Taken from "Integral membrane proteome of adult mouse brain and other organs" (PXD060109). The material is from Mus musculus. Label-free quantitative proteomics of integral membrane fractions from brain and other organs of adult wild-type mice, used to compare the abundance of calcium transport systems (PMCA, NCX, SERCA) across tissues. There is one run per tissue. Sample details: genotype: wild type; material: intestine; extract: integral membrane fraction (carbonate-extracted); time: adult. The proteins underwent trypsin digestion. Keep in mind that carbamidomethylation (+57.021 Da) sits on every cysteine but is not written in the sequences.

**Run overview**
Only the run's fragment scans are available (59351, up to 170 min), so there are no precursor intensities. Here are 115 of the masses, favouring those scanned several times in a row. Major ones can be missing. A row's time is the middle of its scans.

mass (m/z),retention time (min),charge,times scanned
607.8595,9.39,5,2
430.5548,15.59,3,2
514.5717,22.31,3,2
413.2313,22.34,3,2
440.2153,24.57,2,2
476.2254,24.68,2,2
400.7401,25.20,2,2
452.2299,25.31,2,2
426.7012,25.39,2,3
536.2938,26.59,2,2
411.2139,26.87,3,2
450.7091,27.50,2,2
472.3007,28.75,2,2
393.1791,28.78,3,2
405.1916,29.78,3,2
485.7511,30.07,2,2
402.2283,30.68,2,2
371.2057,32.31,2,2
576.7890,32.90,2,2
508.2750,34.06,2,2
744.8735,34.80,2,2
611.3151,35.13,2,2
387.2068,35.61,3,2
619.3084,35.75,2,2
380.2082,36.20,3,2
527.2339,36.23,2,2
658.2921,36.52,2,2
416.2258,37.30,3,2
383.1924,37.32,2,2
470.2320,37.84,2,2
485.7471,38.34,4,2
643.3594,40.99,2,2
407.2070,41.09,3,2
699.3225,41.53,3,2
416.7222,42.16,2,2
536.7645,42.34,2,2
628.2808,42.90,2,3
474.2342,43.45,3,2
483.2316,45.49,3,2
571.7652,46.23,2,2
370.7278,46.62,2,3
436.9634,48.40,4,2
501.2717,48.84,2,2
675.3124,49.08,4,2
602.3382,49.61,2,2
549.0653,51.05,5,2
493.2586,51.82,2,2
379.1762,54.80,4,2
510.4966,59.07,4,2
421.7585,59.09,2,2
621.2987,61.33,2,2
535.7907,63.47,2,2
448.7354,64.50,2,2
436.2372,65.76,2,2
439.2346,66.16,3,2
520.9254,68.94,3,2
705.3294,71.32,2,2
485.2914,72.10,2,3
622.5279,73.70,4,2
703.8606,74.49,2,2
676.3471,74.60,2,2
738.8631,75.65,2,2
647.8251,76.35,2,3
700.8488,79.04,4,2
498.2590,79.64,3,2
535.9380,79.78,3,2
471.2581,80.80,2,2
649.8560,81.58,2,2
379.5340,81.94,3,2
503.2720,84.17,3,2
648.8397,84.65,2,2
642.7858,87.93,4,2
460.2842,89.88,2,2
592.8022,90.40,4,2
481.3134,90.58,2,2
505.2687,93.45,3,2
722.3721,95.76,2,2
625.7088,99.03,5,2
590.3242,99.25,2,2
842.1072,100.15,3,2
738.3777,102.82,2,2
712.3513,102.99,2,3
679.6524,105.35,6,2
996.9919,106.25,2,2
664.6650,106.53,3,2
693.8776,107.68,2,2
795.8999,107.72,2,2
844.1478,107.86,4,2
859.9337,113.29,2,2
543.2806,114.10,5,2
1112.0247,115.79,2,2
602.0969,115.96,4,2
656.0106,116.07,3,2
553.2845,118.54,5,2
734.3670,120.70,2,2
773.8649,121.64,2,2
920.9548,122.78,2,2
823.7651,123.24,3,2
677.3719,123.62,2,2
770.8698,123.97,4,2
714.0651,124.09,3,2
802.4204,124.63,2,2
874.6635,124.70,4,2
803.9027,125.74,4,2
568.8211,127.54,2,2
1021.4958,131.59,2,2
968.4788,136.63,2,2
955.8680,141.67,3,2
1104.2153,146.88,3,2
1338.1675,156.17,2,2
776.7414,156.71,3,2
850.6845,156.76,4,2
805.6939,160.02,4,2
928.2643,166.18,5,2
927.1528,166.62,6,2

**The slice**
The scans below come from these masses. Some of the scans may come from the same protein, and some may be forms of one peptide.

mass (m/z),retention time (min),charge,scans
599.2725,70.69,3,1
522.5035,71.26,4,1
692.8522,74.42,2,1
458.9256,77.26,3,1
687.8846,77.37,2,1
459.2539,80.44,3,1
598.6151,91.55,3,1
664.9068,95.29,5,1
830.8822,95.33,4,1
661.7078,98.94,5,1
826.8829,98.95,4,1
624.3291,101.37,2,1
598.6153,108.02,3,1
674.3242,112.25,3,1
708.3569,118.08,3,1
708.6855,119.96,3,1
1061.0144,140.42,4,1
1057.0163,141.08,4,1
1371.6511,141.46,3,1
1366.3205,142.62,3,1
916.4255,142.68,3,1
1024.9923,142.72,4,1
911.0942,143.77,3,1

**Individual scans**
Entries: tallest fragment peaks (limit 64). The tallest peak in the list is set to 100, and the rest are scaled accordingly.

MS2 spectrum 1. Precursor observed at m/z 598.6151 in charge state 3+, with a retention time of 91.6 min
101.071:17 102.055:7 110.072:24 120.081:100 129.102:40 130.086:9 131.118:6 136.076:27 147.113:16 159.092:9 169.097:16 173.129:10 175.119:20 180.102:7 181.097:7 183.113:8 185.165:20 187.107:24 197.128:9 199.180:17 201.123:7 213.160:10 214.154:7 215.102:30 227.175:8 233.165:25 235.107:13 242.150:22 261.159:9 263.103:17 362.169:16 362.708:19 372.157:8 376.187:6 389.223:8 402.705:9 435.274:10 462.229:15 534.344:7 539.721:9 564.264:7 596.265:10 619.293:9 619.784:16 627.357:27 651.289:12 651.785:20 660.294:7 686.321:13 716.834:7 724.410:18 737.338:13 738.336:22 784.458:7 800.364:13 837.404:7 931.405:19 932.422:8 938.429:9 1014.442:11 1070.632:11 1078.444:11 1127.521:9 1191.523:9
Fragment ions: 147.113 y1 +K, 462.229 y4 +NNS, 686.321 y6 +SH, 800.364 y7 +N, 931.405 y8 +M, 1078.444 y9 +M[Oxidation], 539.721 y9++, 1191.523 y10 +L, 596.265 y10++, 660.294 y11++ +Q, 716.834 y12++ +L, 215.102 b2 +VD, 362.169 b3 +F, 129.102 y1-H2O, 130.086 y1-NH3, 1014.442 y9-CH4SO, 1127.521 y10-CH4SO, 564.264 y10-CH4SO++, 651.289 y11-H2O++, 651.785 y11-NH3++, 187.107 a2, 376.187 internal DFL, 101.071 Q immonium, 110.072 H immonium, 120.081 F immonium
ID: VDFLQLM[Oxidation]MNSHNNSK
Est. probability: 95%
Source protein: Cytochrome P450 3A11 (Cyp3a11, Q64459)

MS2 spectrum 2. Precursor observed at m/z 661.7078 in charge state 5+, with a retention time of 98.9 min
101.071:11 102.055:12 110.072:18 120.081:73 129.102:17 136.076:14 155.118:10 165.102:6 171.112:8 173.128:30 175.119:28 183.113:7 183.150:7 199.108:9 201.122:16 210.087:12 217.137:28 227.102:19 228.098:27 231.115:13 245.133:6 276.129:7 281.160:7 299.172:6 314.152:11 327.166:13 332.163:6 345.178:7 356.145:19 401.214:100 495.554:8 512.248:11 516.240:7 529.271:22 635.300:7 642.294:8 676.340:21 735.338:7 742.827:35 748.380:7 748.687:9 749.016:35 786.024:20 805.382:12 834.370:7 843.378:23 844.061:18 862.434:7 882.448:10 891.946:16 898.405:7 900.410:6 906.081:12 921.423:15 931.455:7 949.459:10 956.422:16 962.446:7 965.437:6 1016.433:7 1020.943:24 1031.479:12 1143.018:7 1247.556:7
Fragment ions: 175.119 y1 +R, 401.214 y3 +PE, 529.271 y4 +Q, 676.340 y5 +F, 805.382 y6 +E, 1031.479 y8 +PE, 516.240 y8++, 1247.556 y10 +SE, 898.405 y14++, 906.081 y22+++, 345.178 b4, 512.248 y4-NH3, 228.098 b3-H2O, 327.166 b4-H2O, 314.152 internal TVM-H2O, 332.163 internal TVM, 356.145 internal EPE, 101.071 Q immonium, 102.055 E immonium, 110.072 H immonium, 120.081 F immonium, 136.076 Y immonium
ID: GSTVMIPSYALHHDPQHWSEPEEFQPER
Est. probability: 90%
Source protein: Cytochrome P450 3A11 (Cyp3a11, Q64459)

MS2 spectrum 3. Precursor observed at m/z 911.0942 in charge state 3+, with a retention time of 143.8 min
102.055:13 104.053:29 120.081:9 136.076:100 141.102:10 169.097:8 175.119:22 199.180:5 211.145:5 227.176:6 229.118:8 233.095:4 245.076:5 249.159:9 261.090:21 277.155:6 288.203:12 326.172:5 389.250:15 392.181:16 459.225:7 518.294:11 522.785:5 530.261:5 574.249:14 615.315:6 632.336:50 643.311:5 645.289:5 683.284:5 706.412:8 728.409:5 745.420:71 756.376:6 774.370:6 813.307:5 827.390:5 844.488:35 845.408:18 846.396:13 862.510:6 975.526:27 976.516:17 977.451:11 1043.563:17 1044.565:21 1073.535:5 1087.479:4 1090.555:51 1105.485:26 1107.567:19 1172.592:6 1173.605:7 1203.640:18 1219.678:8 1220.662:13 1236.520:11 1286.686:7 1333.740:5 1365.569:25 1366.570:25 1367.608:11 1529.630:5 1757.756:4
Fragment ions: 175.119 y1 +R, 288.203 y2 +L, 389.250 y3 +T, 518.294 y4 +E, 632.336 y5 +N, 745.420 y6 +L, 844.488 y7 +V, 975.526 y8 +M, 1090.555 y9 +D, 1203.640 y10 +L, 169.097 b2 +AP, 530.261 b5 +PTY, 645.289 b6 +D, 845.408 b8 +TV, 1105.485 b10 +ME, 1236.520 b11 +M, 1365.569 b12 +E, 615.315 y5-NH3, 1073.535 y9-NH3, 827.390 b8-H2O, 1087.479 b10-H2O, 141.102 a2, 229.118 internal LD, 233.095 internal ME-CO, 249.159 internal YL-CO, 261.090 internal ME, 277.155 internal YL, 392.181 internal YLD, 459.225 internal PPTY, 574.249 internal PPTYD, 102.055 E immonium, 104.053 M immonium, 136.076 Y immonium, 1366.570 b12 isotope
ID: APPTYDTVMEMEYLDMVLNETLR
Est. probability: 99%
Source protein: Cytochrome P450 3A11 (Cyp3a11, Q64459) (or a close relative)

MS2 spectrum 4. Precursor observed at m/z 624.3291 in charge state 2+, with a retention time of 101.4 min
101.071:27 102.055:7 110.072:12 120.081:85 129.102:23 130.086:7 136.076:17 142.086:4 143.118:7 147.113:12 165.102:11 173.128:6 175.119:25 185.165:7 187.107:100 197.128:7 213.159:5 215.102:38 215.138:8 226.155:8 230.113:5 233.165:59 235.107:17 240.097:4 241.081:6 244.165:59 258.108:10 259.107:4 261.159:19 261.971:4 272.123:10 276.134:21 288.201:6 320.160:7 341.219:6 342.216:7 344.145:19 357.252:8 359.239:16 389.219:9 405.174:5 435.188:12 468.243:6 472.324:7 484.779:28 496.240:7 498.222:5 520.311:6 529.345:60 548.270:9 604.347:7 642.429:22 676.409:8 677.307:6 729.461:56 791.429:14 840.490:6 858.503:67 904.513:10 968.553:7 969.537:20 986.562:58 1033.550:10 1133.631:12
Fragment ions: 147.113 y1 +K, 244.165 y2 +P, 357.252 y3 +I, 520.311 y4 +Y, 676.409 y6 +GV, 791.429 y7 +N[Deamidated], 904.513 y8 +L, 1033.550 y9 +E, 215.102 b2 +DV, 344.145 b3 +E, 129.102 y1-H2O, 130.086 y1-NH3, 226.155 y2-H2O, 187.107 a2, 272.123 internal N[Deamidated]GV, 320.160 internal GVY, 435.188 internal N[Deamidated]GVY, 102.055 E immonium, 136.076 Y immonium
ID: DVELN[Deamidated]GVYIPK
Est. probability: 99%
Source protein: Cytochrome P450 3A11 (Cyp3a11, Q64459) (or a close relative)

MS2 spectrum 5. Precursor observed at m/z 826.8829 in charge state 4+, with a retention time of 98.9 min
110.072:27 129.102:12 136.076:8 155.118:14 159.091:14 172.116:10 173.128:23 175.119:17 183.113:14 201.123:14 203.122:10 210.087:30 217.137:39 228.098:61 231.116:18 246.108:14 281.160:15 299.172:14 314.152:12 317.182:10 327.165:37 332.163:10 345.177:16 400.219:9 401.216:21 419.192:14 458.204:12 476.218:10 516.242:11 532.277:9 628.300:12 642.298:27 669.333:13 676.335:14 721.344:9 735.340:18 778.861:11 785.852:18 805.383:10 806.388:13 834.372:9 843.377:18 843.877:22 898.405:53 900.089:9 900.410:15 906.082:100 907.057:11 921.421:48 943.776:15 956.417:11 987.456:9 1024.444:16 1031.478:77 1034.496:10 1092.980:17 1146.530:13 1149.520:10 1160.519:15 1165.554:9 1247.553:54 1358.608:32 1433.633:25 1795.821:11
Same neutral mass as scan 2, at another charge and at about the same time. The peaks in common include scan 2's y3, y5, y6, y8, y8++, y10, y14++ and y22+++.
Fragment ions: 175.119 y1 +R, 401.216 y3 +PE, 676.335 y5 +FQ, 805.383 y6 +E, 1031.478 y8 +PE, 516.242 y8++, 1160.519 y9 +E, 1247.553 y10 +S, 1433.633 y11 +W, 785.852 y12++ +H, 1795.821 y14 +PQ, 898.405 y14++, 1024.444 y16++ +HD, 1092.980 y17++ +H, 1149.520 y18++ +L, 1358.608 y22++, 906.082 y22+++, 943.776 y23+++ +I, 987.456 y24+++ +M, 246.108 b3 +GST, 345.177 b4 +V, 476.218 b5 +M, 228.098 b3-H2O, 327.165 b4-H2O, 458.204 b5-H2O, 317.182 a4, 173.128 internal TV-CO, 183.113 internal TV-H2O, 201.123 internal TV, 203.122 internal VM-CO, 231.116 internal VM, 314.152 internal TVM-H2O, 332.163 internal TVM, 419.192 internal STVM, 532.277 internal PSYAL, 669.333 internal PSYALH, 110.072 H immonium, 136.076 Y immonium, 159.091 W immonium
ID: GSTVMIPSYALHHDPQHWSEPEEFQPER
Est. probability: 99%
Source protein: Cytochrome P450 3A11 (Cyp3a11, Q64459)

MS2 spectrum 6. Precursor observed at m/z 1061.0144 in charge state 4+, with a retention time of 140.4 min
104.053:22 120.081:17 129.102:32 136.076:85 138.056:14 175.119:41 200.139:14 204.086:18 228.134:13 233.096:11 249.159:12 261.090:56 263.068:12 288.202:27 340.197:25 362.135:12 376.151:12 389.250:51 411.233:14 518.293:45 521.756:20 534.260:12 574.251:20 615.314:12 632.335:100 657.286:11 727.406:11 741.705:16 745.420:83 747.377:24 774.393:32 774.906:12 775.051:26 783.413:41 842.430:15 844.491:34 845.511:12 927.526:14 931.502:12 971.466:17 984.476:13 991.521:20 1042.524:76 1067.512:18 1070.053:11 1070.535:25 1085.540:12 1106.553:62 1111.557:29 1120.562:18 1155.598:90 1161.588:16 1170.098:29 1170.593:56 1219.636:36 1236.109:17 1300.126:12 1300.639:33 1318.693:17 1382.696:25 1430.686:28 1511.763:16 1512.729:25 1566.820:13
Compared with scan 3, this peptide measures about 1509.77 Da heavier. The peaks in common include scan 3's y1, y2, y3, y4, y5, y6 and y7.
Fragment ions: 175.119 y1 +R, 288.202 y2 +L, 389.250 y3 +T, 518.293 y4 +E, 632.335 y5 +N, 745.420 y6 +L, 844.491 y7 +V, 991.521 y8 +M[Oxidation], 1106.553 y9 +D, 1219.636 y10 +L, 1382.696 y11 +Y, 1511.763 y12 +E, 727.406 b6, 842.430 b7 +D, 971.466 b8 +E, 1042.524 b9 +A, 521.756 b9++, 1155.598 b10 +L, 783.413 b14++, 1070.053 b19++, 1120.562 b20++ +T, 747.377 b20+++, 1170.098 b21++ +V, 1300.126 b23++ +ME, 615.314 y5-NH3, 927.526 y8-CH4SO, 1318.693 y11-CH4SO, 774.393 b14-H2O++, 774.906 b14-NH3++, 1111.557 b20-H2O++, 1161.588 b21-NH3++, 200.139 internal KA, 228.134 internal LN, 233.096 internal ME-CO, 261.090 internal ME, 263.068 internal DM[Oxidation], 340.197 internal PNK, 362.135 internal DM[Oxidation]V, 411.233 internal PNKA, 574.251 internal PPTYD, 104.053 M immonium, 136.076 Y immonium, 1170.593 b21++ isotope, 1300.639 b23++ isotope
ID: KLQDEIDEALPNKAPPTYDTVMEMEYLDM[Oxidation]VLNETLR
Est. probability: 99%
Source protein: Cytochrome P450 3A11 (Cyp3a11, Q64459)

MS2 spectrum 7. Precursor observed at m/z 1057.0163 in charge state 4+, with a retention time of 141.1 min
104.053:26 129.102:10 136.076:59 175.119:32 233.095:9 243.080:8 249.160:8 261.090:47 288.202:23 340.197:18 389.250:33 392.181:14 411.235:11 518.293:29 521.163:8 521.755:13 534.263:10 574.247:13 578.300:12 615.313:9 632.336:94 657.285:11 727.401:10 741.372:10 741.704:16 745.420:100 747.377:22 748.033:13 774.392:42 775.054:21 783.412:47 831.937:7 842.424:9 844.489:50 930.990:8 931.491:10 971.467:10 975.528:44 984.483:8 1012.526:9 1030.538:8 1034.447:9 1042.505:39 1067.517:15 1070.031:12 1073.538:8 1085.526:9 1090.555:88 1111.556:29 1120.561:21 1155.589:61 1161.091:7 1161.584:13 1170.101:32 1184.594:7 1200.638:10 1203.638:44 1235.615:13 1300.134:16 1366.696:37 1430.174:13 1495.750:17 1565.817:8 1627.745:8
Compared with scan 6, this peptide measures about 15.99 Da lighter. The peaks in common include that scan's b23++, y1, y2, y3, y4, y5, y6 and y7. Moved by the same mass: that scan's y8 to 975.528, y9 to 1090.555, y10 to 1203.638, y12 to 1495.750.
Fragment ions: 175.119 y1 +R, 288.202 y2 +L, 389.250 y3 +T, 518.293 y4 +E, 632.336 y5 +N, 745.420 y6 +L, 844.489 y7 +V, 975.528 y8 +M, 1090.555 y9 +D, 1203.638 y10 +L, 1495.750 y12 +EY, 1085.526 y28+++, 727.401 b6, 842.424 b7 +D, 971.467 b8 +E, 1042.505 b9 +A, 521.755 b9++, 1155.589 b10 +L, 578.300 b10++, 1366.696 b12 +PN, 1565.817 b14 +KA, 783.412 b14++, 831.937 b15++ +P, 930.990 b17++ +PT, 1012.526 b18++ +Y, 1070.031 b19++ +D, 1120.561 b20++ +T, 747.377 b20+++, 1170.101 b21++ +V, 1235.615 b22++ +M, 1300.134 b23++ +E, 1430.174 b25++ +ME, 615.313 y5-NH3, 1073.538 y9-NH3, 1111.556 b20-H2O++, 1161.091 b21-H2O++, 1161.584 b21-NH3++, 233.095 internal ME-CO, 243.080 internal ME-H2O, 261.090 internal ME, 340.197 internal PNK, 392.181 internal YLD, 411.235 internal PNKA, 574.247 internal PPTYD, 104.053 M immonium, 136.076 Y immonium, 931.491 b17++ isotope
ID: KLQDEIDEALPNKAPPTYDTVMEMEYLDMVLNETLR
Est. probability: 99%
Source protein: Cytochrome P450 3A11 (Cyp3a11, Q64459)

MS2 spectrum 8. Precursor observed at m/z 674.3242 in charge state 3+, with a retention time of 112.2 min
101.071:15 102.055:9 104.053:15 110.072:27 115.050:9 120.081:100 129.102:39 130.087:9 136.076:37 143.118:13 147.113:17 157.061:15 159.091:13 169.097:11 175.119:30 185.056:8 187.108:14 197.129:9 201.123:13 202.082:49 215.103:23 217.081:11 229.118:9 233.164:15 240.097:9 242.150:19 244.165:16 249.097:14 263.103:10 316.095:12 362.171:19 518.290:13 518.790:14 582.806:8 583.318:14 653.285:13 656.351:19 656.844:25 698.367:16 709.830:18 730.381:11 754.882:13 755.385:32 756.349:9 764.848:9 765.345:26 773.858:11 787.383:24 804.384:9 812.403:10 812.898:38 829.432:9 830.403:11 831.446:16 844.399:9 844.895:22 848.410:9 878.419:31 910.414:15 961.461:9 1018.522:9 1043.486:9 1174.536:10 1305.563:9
Compared with scan 1, this peptide measures about 227.13 Da heavier. Recurring here: that scan's b2, b3 and y1. Moved by the same mass, divided by the ion's charge: scan 1's y9 to 1305.563 (y11 here), y9++ to 653.285 (y11++ here), y10++ to 709.830 (y12++ here), y11++ to 773.858 (y13++ here), y12++ to 830.403 (y14++ here).
Fragment ions: 147.113 y1 +K, 1043.486 y9, 1174.536 y10 +M, 1305.563 y11 +M, 653.285 y11++, 709.830 y12++ +L, 773.858 y13++ +Q, 830.403 y14++ +L, 215.103 b2 +VD, 362.171 b3 +F, 129.102 y1-H2O, 130.087 y1-NH3, 764.848 y13-H2O++, 765.345 y13-NH3++, 829.432 b7-H2O, 187.108 a2, 101.071 Q immonium, 104.053 M immonium, 110.072 H immonium, 120.081 F immonium
ID: VDFLQLMMNSHNNSKDK
Est. probability: 98%
Source protein: Cytochrome P450 3A11 (Cyp3a11, Q64459)

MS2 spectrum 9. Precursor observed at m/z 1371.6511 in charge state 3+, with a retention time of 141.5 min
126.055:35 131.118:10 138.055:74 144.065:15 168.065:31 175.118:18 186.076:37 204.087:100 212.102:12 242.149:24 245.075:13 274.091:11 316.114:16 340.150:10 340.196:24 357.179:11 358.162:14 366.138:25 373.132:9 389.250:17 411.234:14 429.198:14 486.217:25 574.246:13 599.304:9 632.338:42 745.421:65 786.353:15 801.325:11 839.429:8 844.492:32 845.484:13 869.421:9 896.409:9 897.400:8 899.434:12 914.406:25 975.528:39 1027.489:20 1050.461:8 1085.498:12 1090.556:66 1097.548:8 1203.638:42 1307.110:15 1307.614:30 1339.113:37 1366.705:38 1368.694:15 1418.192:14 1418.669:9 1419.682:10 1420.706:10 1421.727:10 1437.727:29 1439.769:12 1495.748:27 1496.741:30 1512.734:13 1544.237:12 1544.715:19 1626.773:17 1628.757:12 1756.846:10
Compared with scan 6, this peptide measures about 128.10 Da lighter. Shared peaks include that scan's y1, y3, y5, y6 and y7. Moved by the same mass: that scan's b6 to 599.304 (b5 here), b10 to 1027.489 (b9 here).
Fragment ions: 175.118 y1 +R, 389.250 y3 +TL, 632.338 y5 +NE, 745.421 y6 +L, 844.492 y7 +V, 975.528 y8 +M, 1090.556 y9 +D, 1203.638 y10 +L, 1495.748 y12 +EY, 1626.773 y13 +M, 242.149 b2 +LQ, 357.179 b3 +D, 486.217 b4 +E, 599.304 b5 +I, 914.406 b8 +DEA, 1027.489 b9 +L, 1366.705 b12 +PNK, 1437.727 b13 +A, 869.421 y14-H2O++, 340.150 b3-NH3, 896.409 b8-H2O, 897.400 b8-NH3, 1420.706 b13-NH3, 1097.548 b20-NH3++, 212.102 internal PN, 245.075 internal DE, 316.114 internal DEA, 340.196 internal PNK, 358.162 internal DEI, 411.234 internal PNKA, 429.198 internal IDEA, 1496.741 y12 isotope
ID: LQDEIDEALPNKAPPTYDTVM[Oxidation]EMEYLDMVLNETLR
Est. probability: 90%
Not ruled out: LQDEIDEALPNKAPPTYDTVMEM[Oxidation]EYLDMVLNETLR 5%
The site of the modification is ambiguous.
Source protein: Cytochrome P450 3A11 (Cyp3a11, Q64459)

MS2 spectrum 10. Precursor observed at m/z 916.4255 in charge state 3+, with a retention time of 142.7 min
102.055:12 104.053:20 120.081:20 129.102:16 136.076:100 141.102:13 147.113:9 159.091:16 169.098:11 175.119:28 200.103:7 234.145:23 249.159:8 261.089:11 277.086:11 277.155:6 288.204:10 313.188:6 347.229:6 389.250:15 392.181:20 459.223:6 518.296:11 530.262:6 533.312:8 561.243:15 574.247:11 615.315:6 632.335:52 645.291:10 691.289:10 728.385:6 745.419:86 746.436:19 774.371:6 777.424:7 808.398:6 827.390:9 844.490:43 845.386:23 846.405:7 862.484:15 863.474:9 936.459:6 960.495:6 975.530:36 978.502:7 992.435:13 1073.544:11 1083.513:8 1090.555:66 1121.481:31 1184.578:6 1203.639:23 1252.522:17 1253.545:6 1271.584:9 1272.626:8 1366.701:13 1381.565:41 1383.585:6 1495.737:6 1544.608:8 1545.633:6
Compared with scan 3, the neutral mass is about 15.99 Da heavier. The peaks in common include scan 3's y3, y4, y5, y6, y7, y8, y9 and y10. Shifted by that mass: scan 3's b10 to 1121.481, b11 to 1252.522, b12 to 1381.565.
Fragment ions: 175.119 y1 +R, 288.204 y2 +L, 389.250 y3 +T, 518.296 y4 +E, 632.335 y5 +N, 745.419 y6 +L, 844.490 y7 +V, 975.530 y8 +M, 1090.555 y9 +D, 1203.639 y10 +L, 1366.701 y11 +Y, 1495.737 y12 +E, 169.098 b2 +AP, 530.262 b5 +PTY, 645.291 b6 +D, 992.435 b9 +TVM[Oxidation], 1121.481 b10 +E, 1252.522 b11 +M, 1381.565 b12 +E, 615.315 y5-NH3, 827.390 b8-H2O, 141.102 a2, 249.159 internal YL-CO, 261.089 internal EM, 277.086 internal M[Oxidation]E, 277.155 internal YL, 392.181 internal YLD, 459.223 internal PPTY, 574.247 internal PPTYD, 102.055 E immonium, 104.053 M immonium, 136.076 Y immonium
ID: APPTYDTVM[Oxidation]EMEYLDMVLNETLR
Est. probability: 99%
Source protein: Cytochrome P450 3A11 (Cyp3a11, Q64459) (or a close relative)

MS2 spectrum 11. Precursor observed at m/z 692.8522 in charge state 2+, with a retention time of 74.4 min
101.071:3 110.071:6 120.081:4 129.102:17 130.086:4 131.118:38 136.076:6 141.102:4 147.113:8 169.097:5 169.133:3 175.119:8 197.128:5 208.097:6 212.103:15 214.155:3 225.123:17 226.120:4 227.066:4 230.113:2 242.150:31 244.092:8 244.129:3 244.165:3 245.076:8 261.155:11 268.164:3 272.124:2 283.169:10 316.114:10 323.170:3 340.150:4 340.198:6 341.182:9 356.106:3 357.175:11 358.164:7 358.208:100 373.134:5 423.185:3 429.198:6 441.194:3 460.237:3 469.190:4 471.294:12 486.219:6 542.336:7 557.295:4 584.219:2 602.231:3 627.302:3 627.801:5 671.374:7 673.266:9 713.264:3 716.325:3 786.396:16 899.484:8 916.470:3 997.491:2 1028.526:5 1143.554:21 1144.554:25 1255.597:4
Against scan 9, this peptide measures about 2728.24 Da lighter. The peaks in common include that scan's b2, b3 and b4.
Fragment ions: 147.113 y1 +K, 261.155 y2 +N, 358.208 y3 +P, 471.294 y4 +L, 542.336 y5 +A, 671.374 y6 +E, 786.396 y7 +D, 899.484 y8 +I, 1028.526 y9 +E, 1143.554 y10 +D, 242.150 b2 +LQ, 357.175 b3 +D, 486.219 b4 +E, 129.102 y1-H2O, 130.086 y1-NH3, 244.129 y2-NH3, 340.198 y3-H2O, 341.182 y3-NH3, 627.302 y11-H2O++, 627.801 y11-NH3++, 225.123 b2-NH3, 340.150 b3-NH3, 469.190 b4-NH3, 214.155 a2, 212.103 internal PN, 227.066 internal DE-H2O, 244.092 internal QD, 245.076 internal DE, 316.114 internal DEA, 373.134 internal QDE, 429.198 internal IDEA, 101.071 Q immonium, 1144.554 y10 isotope
ID: LQDEIDEALPNK
Est. probability: 99%
Source protein: Cytochrome P450 3A11 (Cyp3a11, Q64459)

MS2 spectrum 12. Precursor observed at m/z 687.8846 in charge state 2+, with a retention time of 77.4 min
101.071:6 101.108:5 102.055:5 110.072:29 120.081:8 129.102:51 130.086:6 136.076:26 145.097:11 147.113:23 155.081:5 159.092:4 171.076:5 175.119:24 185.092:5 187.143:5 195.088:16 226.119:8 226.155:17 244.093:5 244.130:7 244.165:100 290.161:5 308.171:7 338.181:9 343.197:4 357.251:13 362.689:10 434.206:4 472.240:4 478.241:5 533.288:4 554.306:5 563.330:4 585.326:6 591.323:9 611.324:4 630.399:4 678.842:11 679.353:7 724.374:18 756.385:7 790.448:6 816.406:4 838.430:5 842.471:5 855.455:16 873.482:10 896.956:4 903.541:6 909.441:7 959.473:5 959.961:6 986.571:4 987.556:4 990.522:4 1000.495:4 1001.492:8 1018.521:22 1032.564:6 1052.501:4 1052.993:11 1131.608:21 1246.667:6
Against scan 4, this peptide measures about 127.11 Da heavier. The peaks in common include that scan's y1, y2 and y3.
Fragment ions: 147.113 y1 +K, 244.165 y2 +P, 357.251 y3 +I, 790.448 y7, 903.541 y8 +L, 1032.564 y9 +E, 1246.667 y11 +DV, 244.130 b2 +KD, 343.197 b3 +V, 472.240 b4 +E, 585.326 b5 +L, 756.385 b7 +NG, 855.455 b8 +V, 1018.521 b9 +Y, 1131.608 b10 +I, 129.102 y1-H2O, 130.086 y1-NH3, 226.155 y2-H2O, 226.119 b2-H2O, 838.430 b8-NH3, 1000.495 b9-H2O, 1001.492 b9-NH3, 101.108 a1, 990.522 a9, 434.206 internal NGVY, 102.055 E immonium, 136.076 Y immonium
ID: KDVELNGVYIPK
Est. probability: 99%
Source protein: Cytochrome P450 3A11 (Cyp3a11, Q64459) (or a close relative)

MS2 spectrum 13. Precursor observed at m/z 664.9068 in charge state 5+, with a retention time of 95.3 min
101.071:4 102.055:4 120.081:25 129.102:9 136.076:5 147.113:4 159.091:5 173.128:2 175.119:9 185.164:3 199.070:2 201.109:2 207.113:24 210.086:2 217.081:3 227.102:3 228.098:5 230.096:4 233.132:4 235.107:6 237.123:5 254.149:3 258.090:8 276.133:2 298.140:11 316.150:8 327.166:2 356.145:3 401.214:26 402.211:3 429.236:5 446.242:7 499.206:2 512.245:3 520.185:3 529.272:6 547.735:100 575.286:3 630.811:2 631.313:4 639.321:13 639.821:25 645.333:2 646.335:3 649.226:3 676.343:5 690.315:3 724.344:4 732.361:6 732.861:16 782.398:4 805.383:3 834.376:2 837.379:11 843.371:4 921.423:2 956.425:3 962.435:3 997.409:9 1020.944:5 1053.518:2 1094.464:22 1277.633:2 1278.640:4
Relative to scan 2, this peptide measures about 15.99 Da heavier. Shared peaks include that scan's y1, y3, y4, y5 and y6.
Fragment ions: 175.119 y1 +R, 401.214 y3 +PE, 201.109 y3++, 529.272 y4 +Q, 676.343 y5 +F, 805.383 y6 +E, 512.245 y4-NH3, 228.098 b3-H2O, 327.166 b4-H2O, 101.071 Q immonium, 102.055 E immonium, 120.081 F immonium, 136.076 Y immonium, 159.091 W immonium
ID: GSTVM[Oxidation]IPSYALHHDPQHWSEPEEFQPER
Est. probability: 60%
Source protein: Cytochrome P450 3A11 (Cyp3a11, Q64459), if the peptide is right
Likely co-fragmented peptide: SFPCFDEPAMK/2 at m/z 664.79, with 147.113 y1, 235.107 b2, 446.242 y4, 575.286 y5, 690.315 y6, 837.379 y7, 997.409 y8, 1094.464 y9

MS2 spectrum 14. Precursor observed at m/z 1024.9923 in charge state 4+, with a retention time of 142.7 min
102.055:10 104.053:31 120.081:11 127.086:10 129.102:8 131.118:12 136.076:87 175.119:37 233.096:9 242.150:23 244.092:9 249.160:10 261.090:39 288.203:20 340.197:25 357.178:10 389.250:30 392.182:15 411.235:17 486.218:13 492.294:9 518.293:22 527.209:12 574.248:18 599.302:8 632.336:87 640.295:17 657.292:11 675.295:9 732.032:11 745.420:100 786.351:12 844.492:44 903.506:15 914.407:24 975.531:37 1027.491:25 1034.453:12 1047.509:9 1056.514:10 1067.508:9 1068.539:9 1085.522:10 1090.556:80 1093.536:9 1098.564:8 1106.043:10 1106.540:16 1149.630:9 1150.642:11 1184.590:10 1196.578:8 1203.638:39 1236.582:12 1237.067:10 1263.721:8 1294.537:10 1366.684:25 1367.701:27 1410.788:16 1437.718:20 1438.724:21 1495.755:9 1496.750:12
Compared with scan 9, the neutral mass is about 15.99 Da lighter. The peaks in common include scan 9's y3, y5, y6, y7, y8, y9, y10 and y12.
Fragment ions: 175.119 y1 +R, 288.203 y2 +L, 389.250 y3 +T, 518.293 y4 +E, 632.336 y5 +N, 745.420 y6 +L, 844.492 y7 +V, 975.531 y8 +M, 1090.556 y9 +D, 1203.638 y10 +L, 1495.755 y12 +EY, 1085.522 y28+++, 242.150 b2 +LQ, 357.178 b3 +D, 486.218 b4 +E, 599.302 b5 +I, 914.407 b8 +DEA, 1027.491 b9 +L, 1366.684 b12 +PNK, 1437.718 b13 +A, 1056.514 b19++, 1106.043 b20++ +V, 1106.540 b10-H2O, 1047.509 b19-H2O++, 233.096 internal ME-CO, 244.092 internal QD, 261.090 internal ME, 340.197 internal PNK, 392.182 internal YLD, 411.235 internal PNKA, 574.248 internal PPTYD, 675.295 internal PPTYDT, 102.055 E immonium, 104.053 M immonium, 136.076 Y immonium, 1438.724 b13 isotope, 1496.750 y12 isotope
ID: LQDEIDEALPNKAPPTYDTVMEMEYLDMVLNETLR
Est. probability: 99%
Source protein: Cytochrome P450 3A11 (Cyp3a11, Q64459)

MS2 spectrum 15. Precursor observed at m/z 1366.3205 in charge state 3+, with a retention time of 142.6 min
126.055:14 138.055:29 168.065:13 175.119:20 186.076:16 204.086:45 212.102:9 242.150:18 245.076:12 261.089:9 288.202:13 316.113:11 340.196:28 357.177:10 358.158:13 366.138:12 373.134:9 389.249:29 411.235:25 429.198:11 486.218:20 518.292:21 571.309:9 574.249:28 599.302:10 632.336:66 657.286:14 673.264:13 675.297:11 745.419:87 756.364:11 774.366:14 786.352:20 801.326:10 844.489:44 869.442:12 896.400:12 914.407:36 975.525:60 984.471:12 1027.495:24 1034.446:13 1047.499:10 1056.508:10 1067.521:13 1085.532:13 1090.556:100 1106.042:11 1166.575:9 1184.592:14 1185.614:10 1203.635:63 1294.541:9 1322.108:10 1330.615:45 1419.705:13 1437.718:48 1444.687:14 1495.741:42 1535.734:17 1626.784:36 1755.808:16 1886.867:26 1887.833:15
Same neutral mass as scan 14, in a different charge state and at about the same time. The peaks in common include that scan's y4, y5, y6, y7, y8, y9, y10 and y12.
Fragment ions: 175.119 y1 +R, 288.202 y2 +L, 389.249 y3 +T, 518.292 y4 +E, 632.336 y5 +N, 745.419 y6 +L, 844.489 y7 +V, 975.525 y8 +M, 1090.556 y9 +D, 1203.635 y10 +L, 1495.741 y12 +EY, 1626.784 y13 +M, 1886.867 y15 +ME, 1330.615 y22++, 1535.734 y26++, 242.150 b2 +LQ, 357.177 b3 +D, 486.218 b4 +E, 599.302 b5 +I, 914.407 b8 +DEA, 1027.495 b9 +L, 1437.718 b13, 1056.508 b19++, 1106.042 b20++ +V, 984.471 y16-H2O++, 1322.108 y22-NH3++, 896.400 b8-H2O, 1419.705 b13-H2O, 1047.499 b19-H2O++, 571.309 a5, 212.102 internal PN, 245.076 internal DE, 261.089 internal ME, 316.113 internal DEA, 340.196 internal PNK, 358.158 internal DEI, 373.134 internal QDE, 411.235 internal PNKA, 429.198 internal IDEA, 574.249 internal PPTYD, 675.297 internal PPTYDT
ID: LQDEIDEALPNKAPPTYDTVMEMEYLDMVLNETLR
Est. probability: 99%
Source protein: Cytochrome P450 3A11 (Cyp3a11, Q64459)

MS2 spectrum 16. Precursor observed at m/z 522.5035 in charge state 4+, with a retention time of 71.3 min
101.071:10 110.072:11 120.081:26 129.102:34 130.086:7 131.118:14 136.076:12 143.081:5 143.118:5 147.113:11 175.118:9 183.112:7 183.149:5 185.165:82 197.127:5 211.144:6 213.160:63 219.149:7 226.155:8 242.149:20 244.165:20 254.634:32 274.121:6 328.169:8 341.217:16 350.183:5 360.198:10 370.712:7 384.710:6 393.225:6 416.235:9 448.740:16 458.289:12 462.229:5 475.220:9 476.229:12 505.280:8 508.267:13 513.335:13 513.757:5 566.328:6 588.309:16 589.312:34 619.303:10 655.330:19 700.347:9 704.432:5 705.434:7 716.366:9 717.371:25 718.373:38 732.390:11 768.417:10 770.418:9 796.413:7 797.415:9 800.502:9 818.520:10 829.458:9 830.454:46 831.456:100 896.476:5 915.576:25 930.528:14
Fragment ions: 147.113 y1 +K, 462.229 y4 +NNS, 508.267 b4, 254.634 b4++, 655.330 b5 +F, 328.169 b5++, 768.417 b6 +L, 384.710 b6++, 896.476 b7 +Q, 448.740 b7++, 505.280 b8++ +L, 129.102 y1-H2O, 130.086 y1-NH3, 101.071 Q immonium, 110.072 H immonium, 120.081 F immonium
ID: HRVDFLQLM[Oxidation]MNSHNNSK
Est. probability: 45%
Not ruled out: HRVDFLQLMM[Oxidation]NSHNNSK 45%
The site of the modification is ambiguous.
Source protein: Cytochrome P450 3A11 (Cyp3a11, Q64459)

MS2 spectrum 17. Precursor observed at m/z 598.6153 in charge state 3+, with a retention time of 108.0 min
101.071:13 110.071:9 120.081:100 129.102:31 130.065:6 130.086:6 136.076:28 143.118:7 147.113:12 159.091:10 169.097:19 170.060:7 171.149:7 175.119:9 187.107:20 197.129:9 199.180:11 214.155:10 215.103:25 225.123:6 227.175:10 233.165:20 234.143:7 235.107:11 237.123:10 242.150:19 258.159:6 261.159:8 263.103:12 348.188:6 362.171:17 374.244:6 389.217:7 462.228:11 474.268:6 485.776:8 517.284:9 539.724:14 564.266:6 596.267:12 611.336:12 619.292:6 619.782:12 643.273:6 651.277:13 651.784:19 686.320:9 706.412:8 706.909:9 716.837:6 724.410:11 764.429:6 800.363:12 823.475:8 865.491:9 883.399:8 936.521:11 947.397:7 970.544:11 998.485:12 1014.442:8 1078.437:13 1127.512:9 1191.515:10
Same precursor as scan 1, but 16 min later. A modification may sit on another residue here, which would move the fragments between the two sites. The peaks in common include that scan's y4, y6, y7, y9, y9++, y10, y10++ and y12++.
Fragment ions: 147.113 y1 +K, 234.143 y2 +S, 348.188 y3 +N, 462.228 y4 +N, 686.320 y6 +SH, 800.363 y7 +N, 947.397 y8 +M[Oxidation], 1078.437 y9 +M, 539.724 y9++, 1191.515 y10 +L, 596.267 y10++, 716.837 y12++ +LQ, 215.103 b2 +VD, 362.171 b3 +F, 129.102 y1-H2O, 130.086 y1-NH3, 883.399 y8-CH4SO, 1014.442 y9-CH4SO, 564.266 y10-CH4SO++, 651.784 y11-NH3++, 187.107 a2, 214.155 internal LQ-CO, 233.165 internal FL-CO, 235.107 internal DF-CO, 242.150 internal LQ, 261.159 internal FL, 263.103 internal DF, 389.217 internal FLQ, 101.071 Q immonium, 110.071 H immonium, 120.081 F immonium
ID: VDFLQLMM[Oxidation]NSHNNSK
Est. probability: 95%
Source protein: Cytochrome P450 3A11 (Cyp3a11, Q64459)

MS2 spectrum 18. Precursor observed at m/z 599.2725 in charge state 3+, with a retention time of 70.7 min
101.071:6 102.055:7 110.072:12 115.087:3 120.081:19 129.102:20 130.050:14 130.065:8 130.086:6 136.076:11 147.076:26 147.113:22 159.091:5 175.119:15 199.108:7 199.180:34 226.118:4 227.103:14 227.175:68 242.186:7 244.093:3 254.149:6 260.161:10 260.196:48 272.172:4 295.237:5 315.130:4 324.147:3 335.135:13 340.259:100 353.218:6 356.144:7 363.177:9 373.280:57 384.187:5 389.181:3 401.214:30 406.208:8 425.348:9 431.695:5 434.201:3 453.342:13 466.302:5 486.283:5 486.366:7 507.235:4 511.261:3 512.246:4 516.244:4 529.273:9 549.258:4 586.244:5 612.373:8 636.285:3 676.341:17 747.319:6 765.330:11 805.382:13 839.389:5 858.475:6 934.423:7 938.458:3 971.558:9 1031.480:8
Relative to scan 5, this peptide measures about 1508.71 Da lighter. Shared peaks include scan 5's y1, y3, y5, y6, y8 and y8++.
Fragment ions: 175.119 y1 +R, 401.214 y3 +PE, 529.273 y4 +Q, 676.341 y5 +F, 805.382 y6 +E, 934.423 y7 +E, 1031.480 y8 +P, 516.244 y8++, 226.118 b2 +PQ, 363.177 b3 +H, 549.258 b4 +W, 636.285 b5 +S, 765.330 b6 +E, 431.695 b7++ +P, 384.187 y3-NH3, 511.261 y4-H2O, 512.246 y4-NH3, 507.235 y8-H2O++, 747.319 b6-H2O, 356.144 internal EPE, 101.071 Q immonium, 102.055 E immonium, 110.072 H immonium, 120.081 F immonium, 159.091 W immonium
ID: PQHWSEPEEFQPER
Est. probability: 99%
Source protein: Cytochrome P450 3A11 (Cyp3a11, Q64459)

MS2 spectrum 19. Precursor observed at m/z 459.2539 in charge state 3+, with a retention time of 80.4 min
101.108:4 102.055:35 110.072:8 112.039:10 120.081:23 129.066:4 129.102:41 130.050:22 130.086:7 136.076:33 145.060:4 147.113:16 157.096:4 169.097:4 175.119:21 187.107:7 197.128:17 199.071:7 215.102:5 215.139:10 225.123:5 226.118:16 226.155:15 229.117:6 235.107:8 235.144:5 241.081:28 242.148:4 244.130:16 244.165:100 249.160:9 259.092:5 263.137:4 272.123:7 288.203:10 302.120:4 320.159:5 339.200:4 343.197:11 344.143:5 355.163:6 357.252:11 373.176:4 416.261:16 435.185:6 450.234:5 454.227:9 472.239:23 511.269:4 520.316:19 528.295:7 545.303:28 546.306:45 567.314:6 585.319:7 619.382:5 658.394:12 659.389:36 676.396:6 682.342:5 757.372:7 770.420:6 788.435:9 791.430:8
Compared with scan 12, this peptide measures about 0.99 Da heavier. Recurring here: that scan's b2, b3, b4, b5, y1, y2 and y3. Moved by the same mass: that scan's b7 to 757.372, y7 to 791.430.
Fragment ions: 147.113 y1 +K, 244.165 y2 +P, 357.252 y3 +I, 520.316 y4 +Y, 619.382 y5 +V, 676.396 y6 +G, 791.430 y7 +N[Deamidated], 244.130 b2 +KD, 343.197 b3 +V, 472.239 b4 +E, 585.319 b5 +L, 757.372 b7 +N[Deamidated]G, 129.102 y1-H2O, 130.086 y1-NH3, 226.155 y2-H2O, 226.118 b2-H2O, 454.227 b4-H2O, 567.314 b5-H2O, 682.342 b6-H2O, 101.108 a1, 157.096 internal GV, 187.107 internal DV-CO, 215.102 internal DV, 229.117 internal VE, 235.144 internal VY-CO, 263.137 internal VY, 272.123 internal N[Deamidated]GV, 320.159 internal GVY, 344.143 internal DVE, 435.185 internal N[Deamidated]GVY, 102.055 E immonium, 136.076 Y immonium
ID: KDVELN[Deamidated]GVYIPK
Est. probability: 99%
Source protein: Cytochrome P450 3A11 (Cyp3a11, Q64459) (or a close relative)

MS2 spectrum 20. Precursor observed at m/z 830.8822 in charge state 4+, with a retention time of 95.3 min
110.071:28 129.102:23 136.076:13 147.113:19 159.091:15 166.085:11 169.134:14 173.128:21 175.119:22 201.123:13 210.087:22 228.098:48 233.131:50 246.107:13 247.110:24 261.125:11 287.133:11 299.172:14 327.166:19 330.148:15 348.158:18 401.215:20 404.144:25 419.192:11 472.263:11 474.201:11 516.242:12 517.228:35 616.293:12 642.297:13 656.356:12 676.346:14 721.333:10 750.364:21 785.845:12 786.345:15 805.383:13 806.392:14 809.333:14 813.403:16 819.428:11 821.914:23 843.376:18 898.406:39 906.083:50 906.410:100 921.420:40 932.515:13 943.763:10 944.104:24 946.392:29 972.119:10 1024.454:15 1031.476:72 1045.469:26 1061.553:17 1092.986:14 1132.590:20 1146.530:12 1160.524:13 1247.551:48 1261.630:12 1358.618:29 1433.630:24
Relative to scan 2, the neutral mass is about 16.00 Da heavier. Recurring here: that scan's y3, y5, y6, y8, y8++, y10, y14++ and y22+++.
Fragment ions: 175.119 y1 +R, 401.215 y3 +PE, 676.346 y5 +FQ, 805.383 y6 +E, 1031.476 y8 +PE, 516.242 y8++, 1160.524 y9 +E, 1247.551 y10 +S, 1433.630 y11 +W, 785.845 y12++ +H, 898.406 y14++ +PQ, 1024.454 y16++ +HD, 1092.986 y17++ +H, 1358.618 y22++, 906.083 y22+++, 943.763 y23+++ +I, 246.107 b3 +GST, 287.133 y2-NH3, 228.098 b3-H2O, 327.166 b4-H2O, 474.201 b5-H2O, 173.128 internal TV-CO, 201.123 internal TV, 233.131 internal M[Oxidation]I-CO, 247.110 internal VM[Oxidation], 261.125 internal M[Oxidation]I, 330.148 internal TVM[Oxidation]-H2O, 348.158 internal TVM[Oxidation], 419.192 internal PSYA, 110.071 H immonium, 136.076 Y immonium, 159.091 W immonium, 786.345 y12++ isotope, 906.410 y22+++ isotope, 944.104 y23+++ isotope
ID: GSTVM[Oxidation]IPSYALHHDPQHWSEPEEFQPER
Est. probability: 99%
Source protein: Cytochrome P450 3A11 (Cyp3a11, Q64459)

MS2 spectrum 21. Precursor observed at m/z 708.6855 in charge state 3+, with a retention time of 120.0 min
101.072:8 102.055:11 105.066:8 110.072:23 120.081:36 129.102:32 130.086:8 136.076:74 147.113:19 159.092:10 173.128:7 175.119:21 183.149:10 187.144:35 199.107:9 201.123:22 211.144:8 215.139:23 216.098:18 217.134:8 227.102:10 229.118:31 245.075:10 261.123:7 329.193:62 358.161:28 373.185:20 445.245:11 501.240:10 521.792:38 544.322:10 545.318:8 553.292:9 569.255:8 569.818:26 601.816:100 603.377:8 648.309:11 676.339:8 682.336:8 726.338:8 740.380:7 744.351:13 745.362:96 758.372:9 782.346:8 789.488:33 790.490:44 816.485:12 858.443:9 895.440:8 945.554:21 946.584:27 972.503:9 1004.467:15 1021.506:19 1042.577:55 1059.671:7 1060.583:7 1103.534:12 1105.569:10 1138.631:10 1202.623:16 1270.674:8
Fragment ions: 175.119 y1 +R, 329.193 y3 +GP, 501.240 y5 +GN[Deamidated], 648.309 y6 +F, 745.362 y7 +P, 373.185 y7++, 858.443 y8 +L, 1021.506 y9 +Y, 744.351 b7, 1004.467 b9 +PY, 1103.534 b10 +V, 682.336 y12-NH3++, 726.338 b7-H2O, 102.055 a1, 216.098 a2, 120.081 F immonium, 136.076 Y immonium
ID: ENKGSIDPYVYLPFGN[Deamidated]GPR
Est. probability: 98%
Source protein: Cytochrome P450 3A11 (Cyp3a11, Q64459) (or a close relative)

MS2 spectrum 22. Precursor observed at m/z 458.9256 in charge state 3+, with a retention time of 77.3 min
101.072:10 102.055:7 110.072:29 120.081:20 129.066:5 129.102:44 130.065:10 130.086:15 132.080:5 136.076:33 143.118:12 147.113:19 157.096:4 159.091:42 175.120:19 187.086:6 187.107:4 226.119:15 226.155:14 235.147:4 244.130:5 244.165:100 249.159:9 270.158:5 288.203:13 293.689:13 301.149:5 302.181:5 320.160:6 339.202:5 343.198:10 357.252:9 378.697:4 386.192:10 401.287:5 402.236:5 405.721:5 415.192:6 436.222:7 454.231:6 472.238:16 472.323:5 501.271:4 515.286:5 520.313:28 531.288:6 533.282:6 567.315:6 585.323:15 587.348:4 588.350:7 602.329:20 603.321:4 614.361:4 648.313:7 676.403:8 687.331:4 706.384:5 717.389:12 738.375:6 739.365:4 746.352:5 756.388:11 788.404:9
The same neutral mass as scan 12, in a different charge state and at about the same time. Recurring here: that scan's b2, b3, b4, b5, b7, y1, y2 and y3.
Fragment ions: 147.113 y1 +K, 244.165 y2 +P, 357.252 y3 +I, 520.313 y4 +Y, 676.403 y6 +GV, 244.130 b2 +KD, 343.198 b3 +V, 472.238 b4 +E, 585.323 b5 +L, 756.388 b7 +NG, 378.697 b7++, 129.102 y1-H2O, 130.086 y1-NH3, 226.155 y2-H2O, 226.119 b2-H2O, 454.231 b4-H2O, 567.315 b5-H2O, 738.375 b7-H2O, 739.365 b7-NH3, 157.096 internal GV, 320.160 internal GVY, 102.055 E immonium, 136.076 Y immonium
ID: KDVELNGVYIPK
Est. probability: 99%
Source protein: Cytochrome P450 3A11 (Cyp3a11, Q64459) (or a close relative)

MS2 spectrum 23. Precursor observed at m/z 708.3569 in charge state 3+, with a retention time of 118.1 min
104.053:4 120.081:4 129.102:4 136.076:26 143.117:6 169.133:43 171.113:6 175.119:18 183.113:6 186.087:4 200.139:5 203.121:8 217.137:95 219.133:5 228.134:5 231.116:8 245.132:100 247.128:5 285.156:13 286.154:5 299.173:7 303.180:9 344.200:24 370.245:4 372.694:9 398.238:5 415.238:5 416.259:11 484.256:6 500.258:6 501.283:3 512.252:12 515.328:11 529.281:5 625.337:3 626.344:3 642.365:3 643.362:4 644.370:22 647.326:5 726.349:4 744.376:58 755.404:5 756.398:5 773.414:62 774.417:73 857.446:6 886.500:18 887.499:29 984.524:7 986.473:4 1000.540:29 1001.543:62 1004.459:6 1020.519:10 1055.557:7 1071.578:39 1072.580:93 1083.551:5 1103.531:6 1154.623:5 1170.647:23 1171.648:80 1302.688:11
Compared with scan 21, this peptide measures about 0.99 Da lighter. Recurring here: that scan's b9, b10 and y1. Shifted by that mass, divided by the ion's charge: scan 21's y5 to 500.258, y6 to 647.326, y7 to 744.376, y7++ to 372.694, y8 to 857.446.
Fragment ions: 175.119 y1 +R, 500.258 y5, 647.326 y6 +F, 744.376 y7 +P, 372.694 y7++, 857.446 y8 +L, 1020.519 y9 +Y, 1004.459 b9, 1103.531 b10 +V, 726.349 b7-H2O, 986.473 b9-H2O, 120.081 F immonium, 136.076 Y immonium
ID: ENKGSIDPYVYLPFGNGPR
Est. probability: 90%
Source protein: Cytochrome P450 3A11 (Cyp3a11, Q64459) (or a close relative)

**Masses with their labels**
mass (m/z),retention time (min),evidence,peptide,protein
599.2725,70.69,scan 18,PQHWSEPEEFQPER,Cyp3a11
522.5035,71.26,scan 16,HRVDFLQLM[Oxidation]MNSHNNSK (site uncertain),Cyp3a11
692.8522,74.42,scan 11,LQDEIDEALPNK,Cyp3a11
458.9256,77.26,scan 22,KDVELNGVYIPK,Cyp3a11 (or a close relative)
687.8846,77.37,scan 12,KDVELNGVYIPK,Cyp3a11 (or a close relative)
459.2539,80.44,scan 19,KDVELN[Deamidated]GVYIPK,Cyp3a11 (or a close relative)
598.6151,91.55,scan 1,VDFLQLM[Oxidation]MNSHNNSK,Cyp3a11
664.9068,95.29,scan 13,GSTVM[Oxidation]IPSYALHHDPQHWSEPEEFQPER (uncertain),"Cyp3a11, if the peptide is right"
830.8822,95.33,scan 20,GSTVM[Oxidation]IPSYALHHDPQHWSEPEEFQPER,Cyp3a11
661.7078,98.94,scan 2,GSTVMIPSYALHHDPQHWSEPEEFQPER,Cyp3a11
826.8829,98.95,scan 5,GSTVMIPSYALHHDPQHWSEPEEFQPER,Cyp3a11
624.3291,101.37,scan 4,DVELN[Deamidated]GVYIPK,Cyp3a11 (or a close relative)
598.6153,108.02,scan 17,VDFLQLMM[Oxidation]NSHNNSK,Cyp3a11
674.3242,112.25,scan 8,VDFLQLMMNSHNNSKDK,Cyp3a11
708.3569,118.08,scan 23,ENKGSIDPYVYLPFGNGPR,Cyp3a11 (or a close relative)
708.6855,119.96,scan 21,ENKGSIDPYVYLPFGN[Deamidated]GPR,Cyp3a11 (or a close relative)
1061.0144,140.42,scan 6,KLQDEIDEALPNKAPPTYDTVMEMEYLDM[Oxidation]VLNETLR,Cyp3a11
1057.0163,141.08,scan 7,KLQDEIDEALPNKAPPTYDTVMEMEYLDMVLNETLR,Cyp3a11
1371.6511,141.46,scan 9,LQDEIDEALPNKAPPTYDTVM[Oxidation]EMEYLDMVLNETLR (site uncertain),Cyp3a11
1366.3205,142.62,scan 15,LQDEIDEALPNKAPPTYDTVMEMEYLDMVLNETLR,Cyp3a11
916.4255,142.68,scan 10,APPTYDTVM[Oxidation]EMEYLDMVLNETLR,Cyp3a11 (or a close relative)
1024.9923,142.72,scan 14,LQDEIDEALPNKAPPTYDTVMEMEYLDMVLNETLR,Cyp3a11
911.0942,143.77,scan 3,APPTYDTVMEMEYLDMVLNETLR,Cyp3a11 (or a close relative)

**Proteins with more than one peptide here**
- Scans 1, 2, 3, 4, 5, 6, 7, 8, 9, 10, 11, 12, 14, 15, 16, 17, 18, 19, 20, 21, 22 and 23: 12 peptides of Cytochrome P450 3A11 (Cyp3a11, Q64459). These scans cover residues 267-285, 331-366, 380-419 and 423-441 of its 504 residues. 4 of the peptides could also come from a close relative. Scan 13 may belong here too.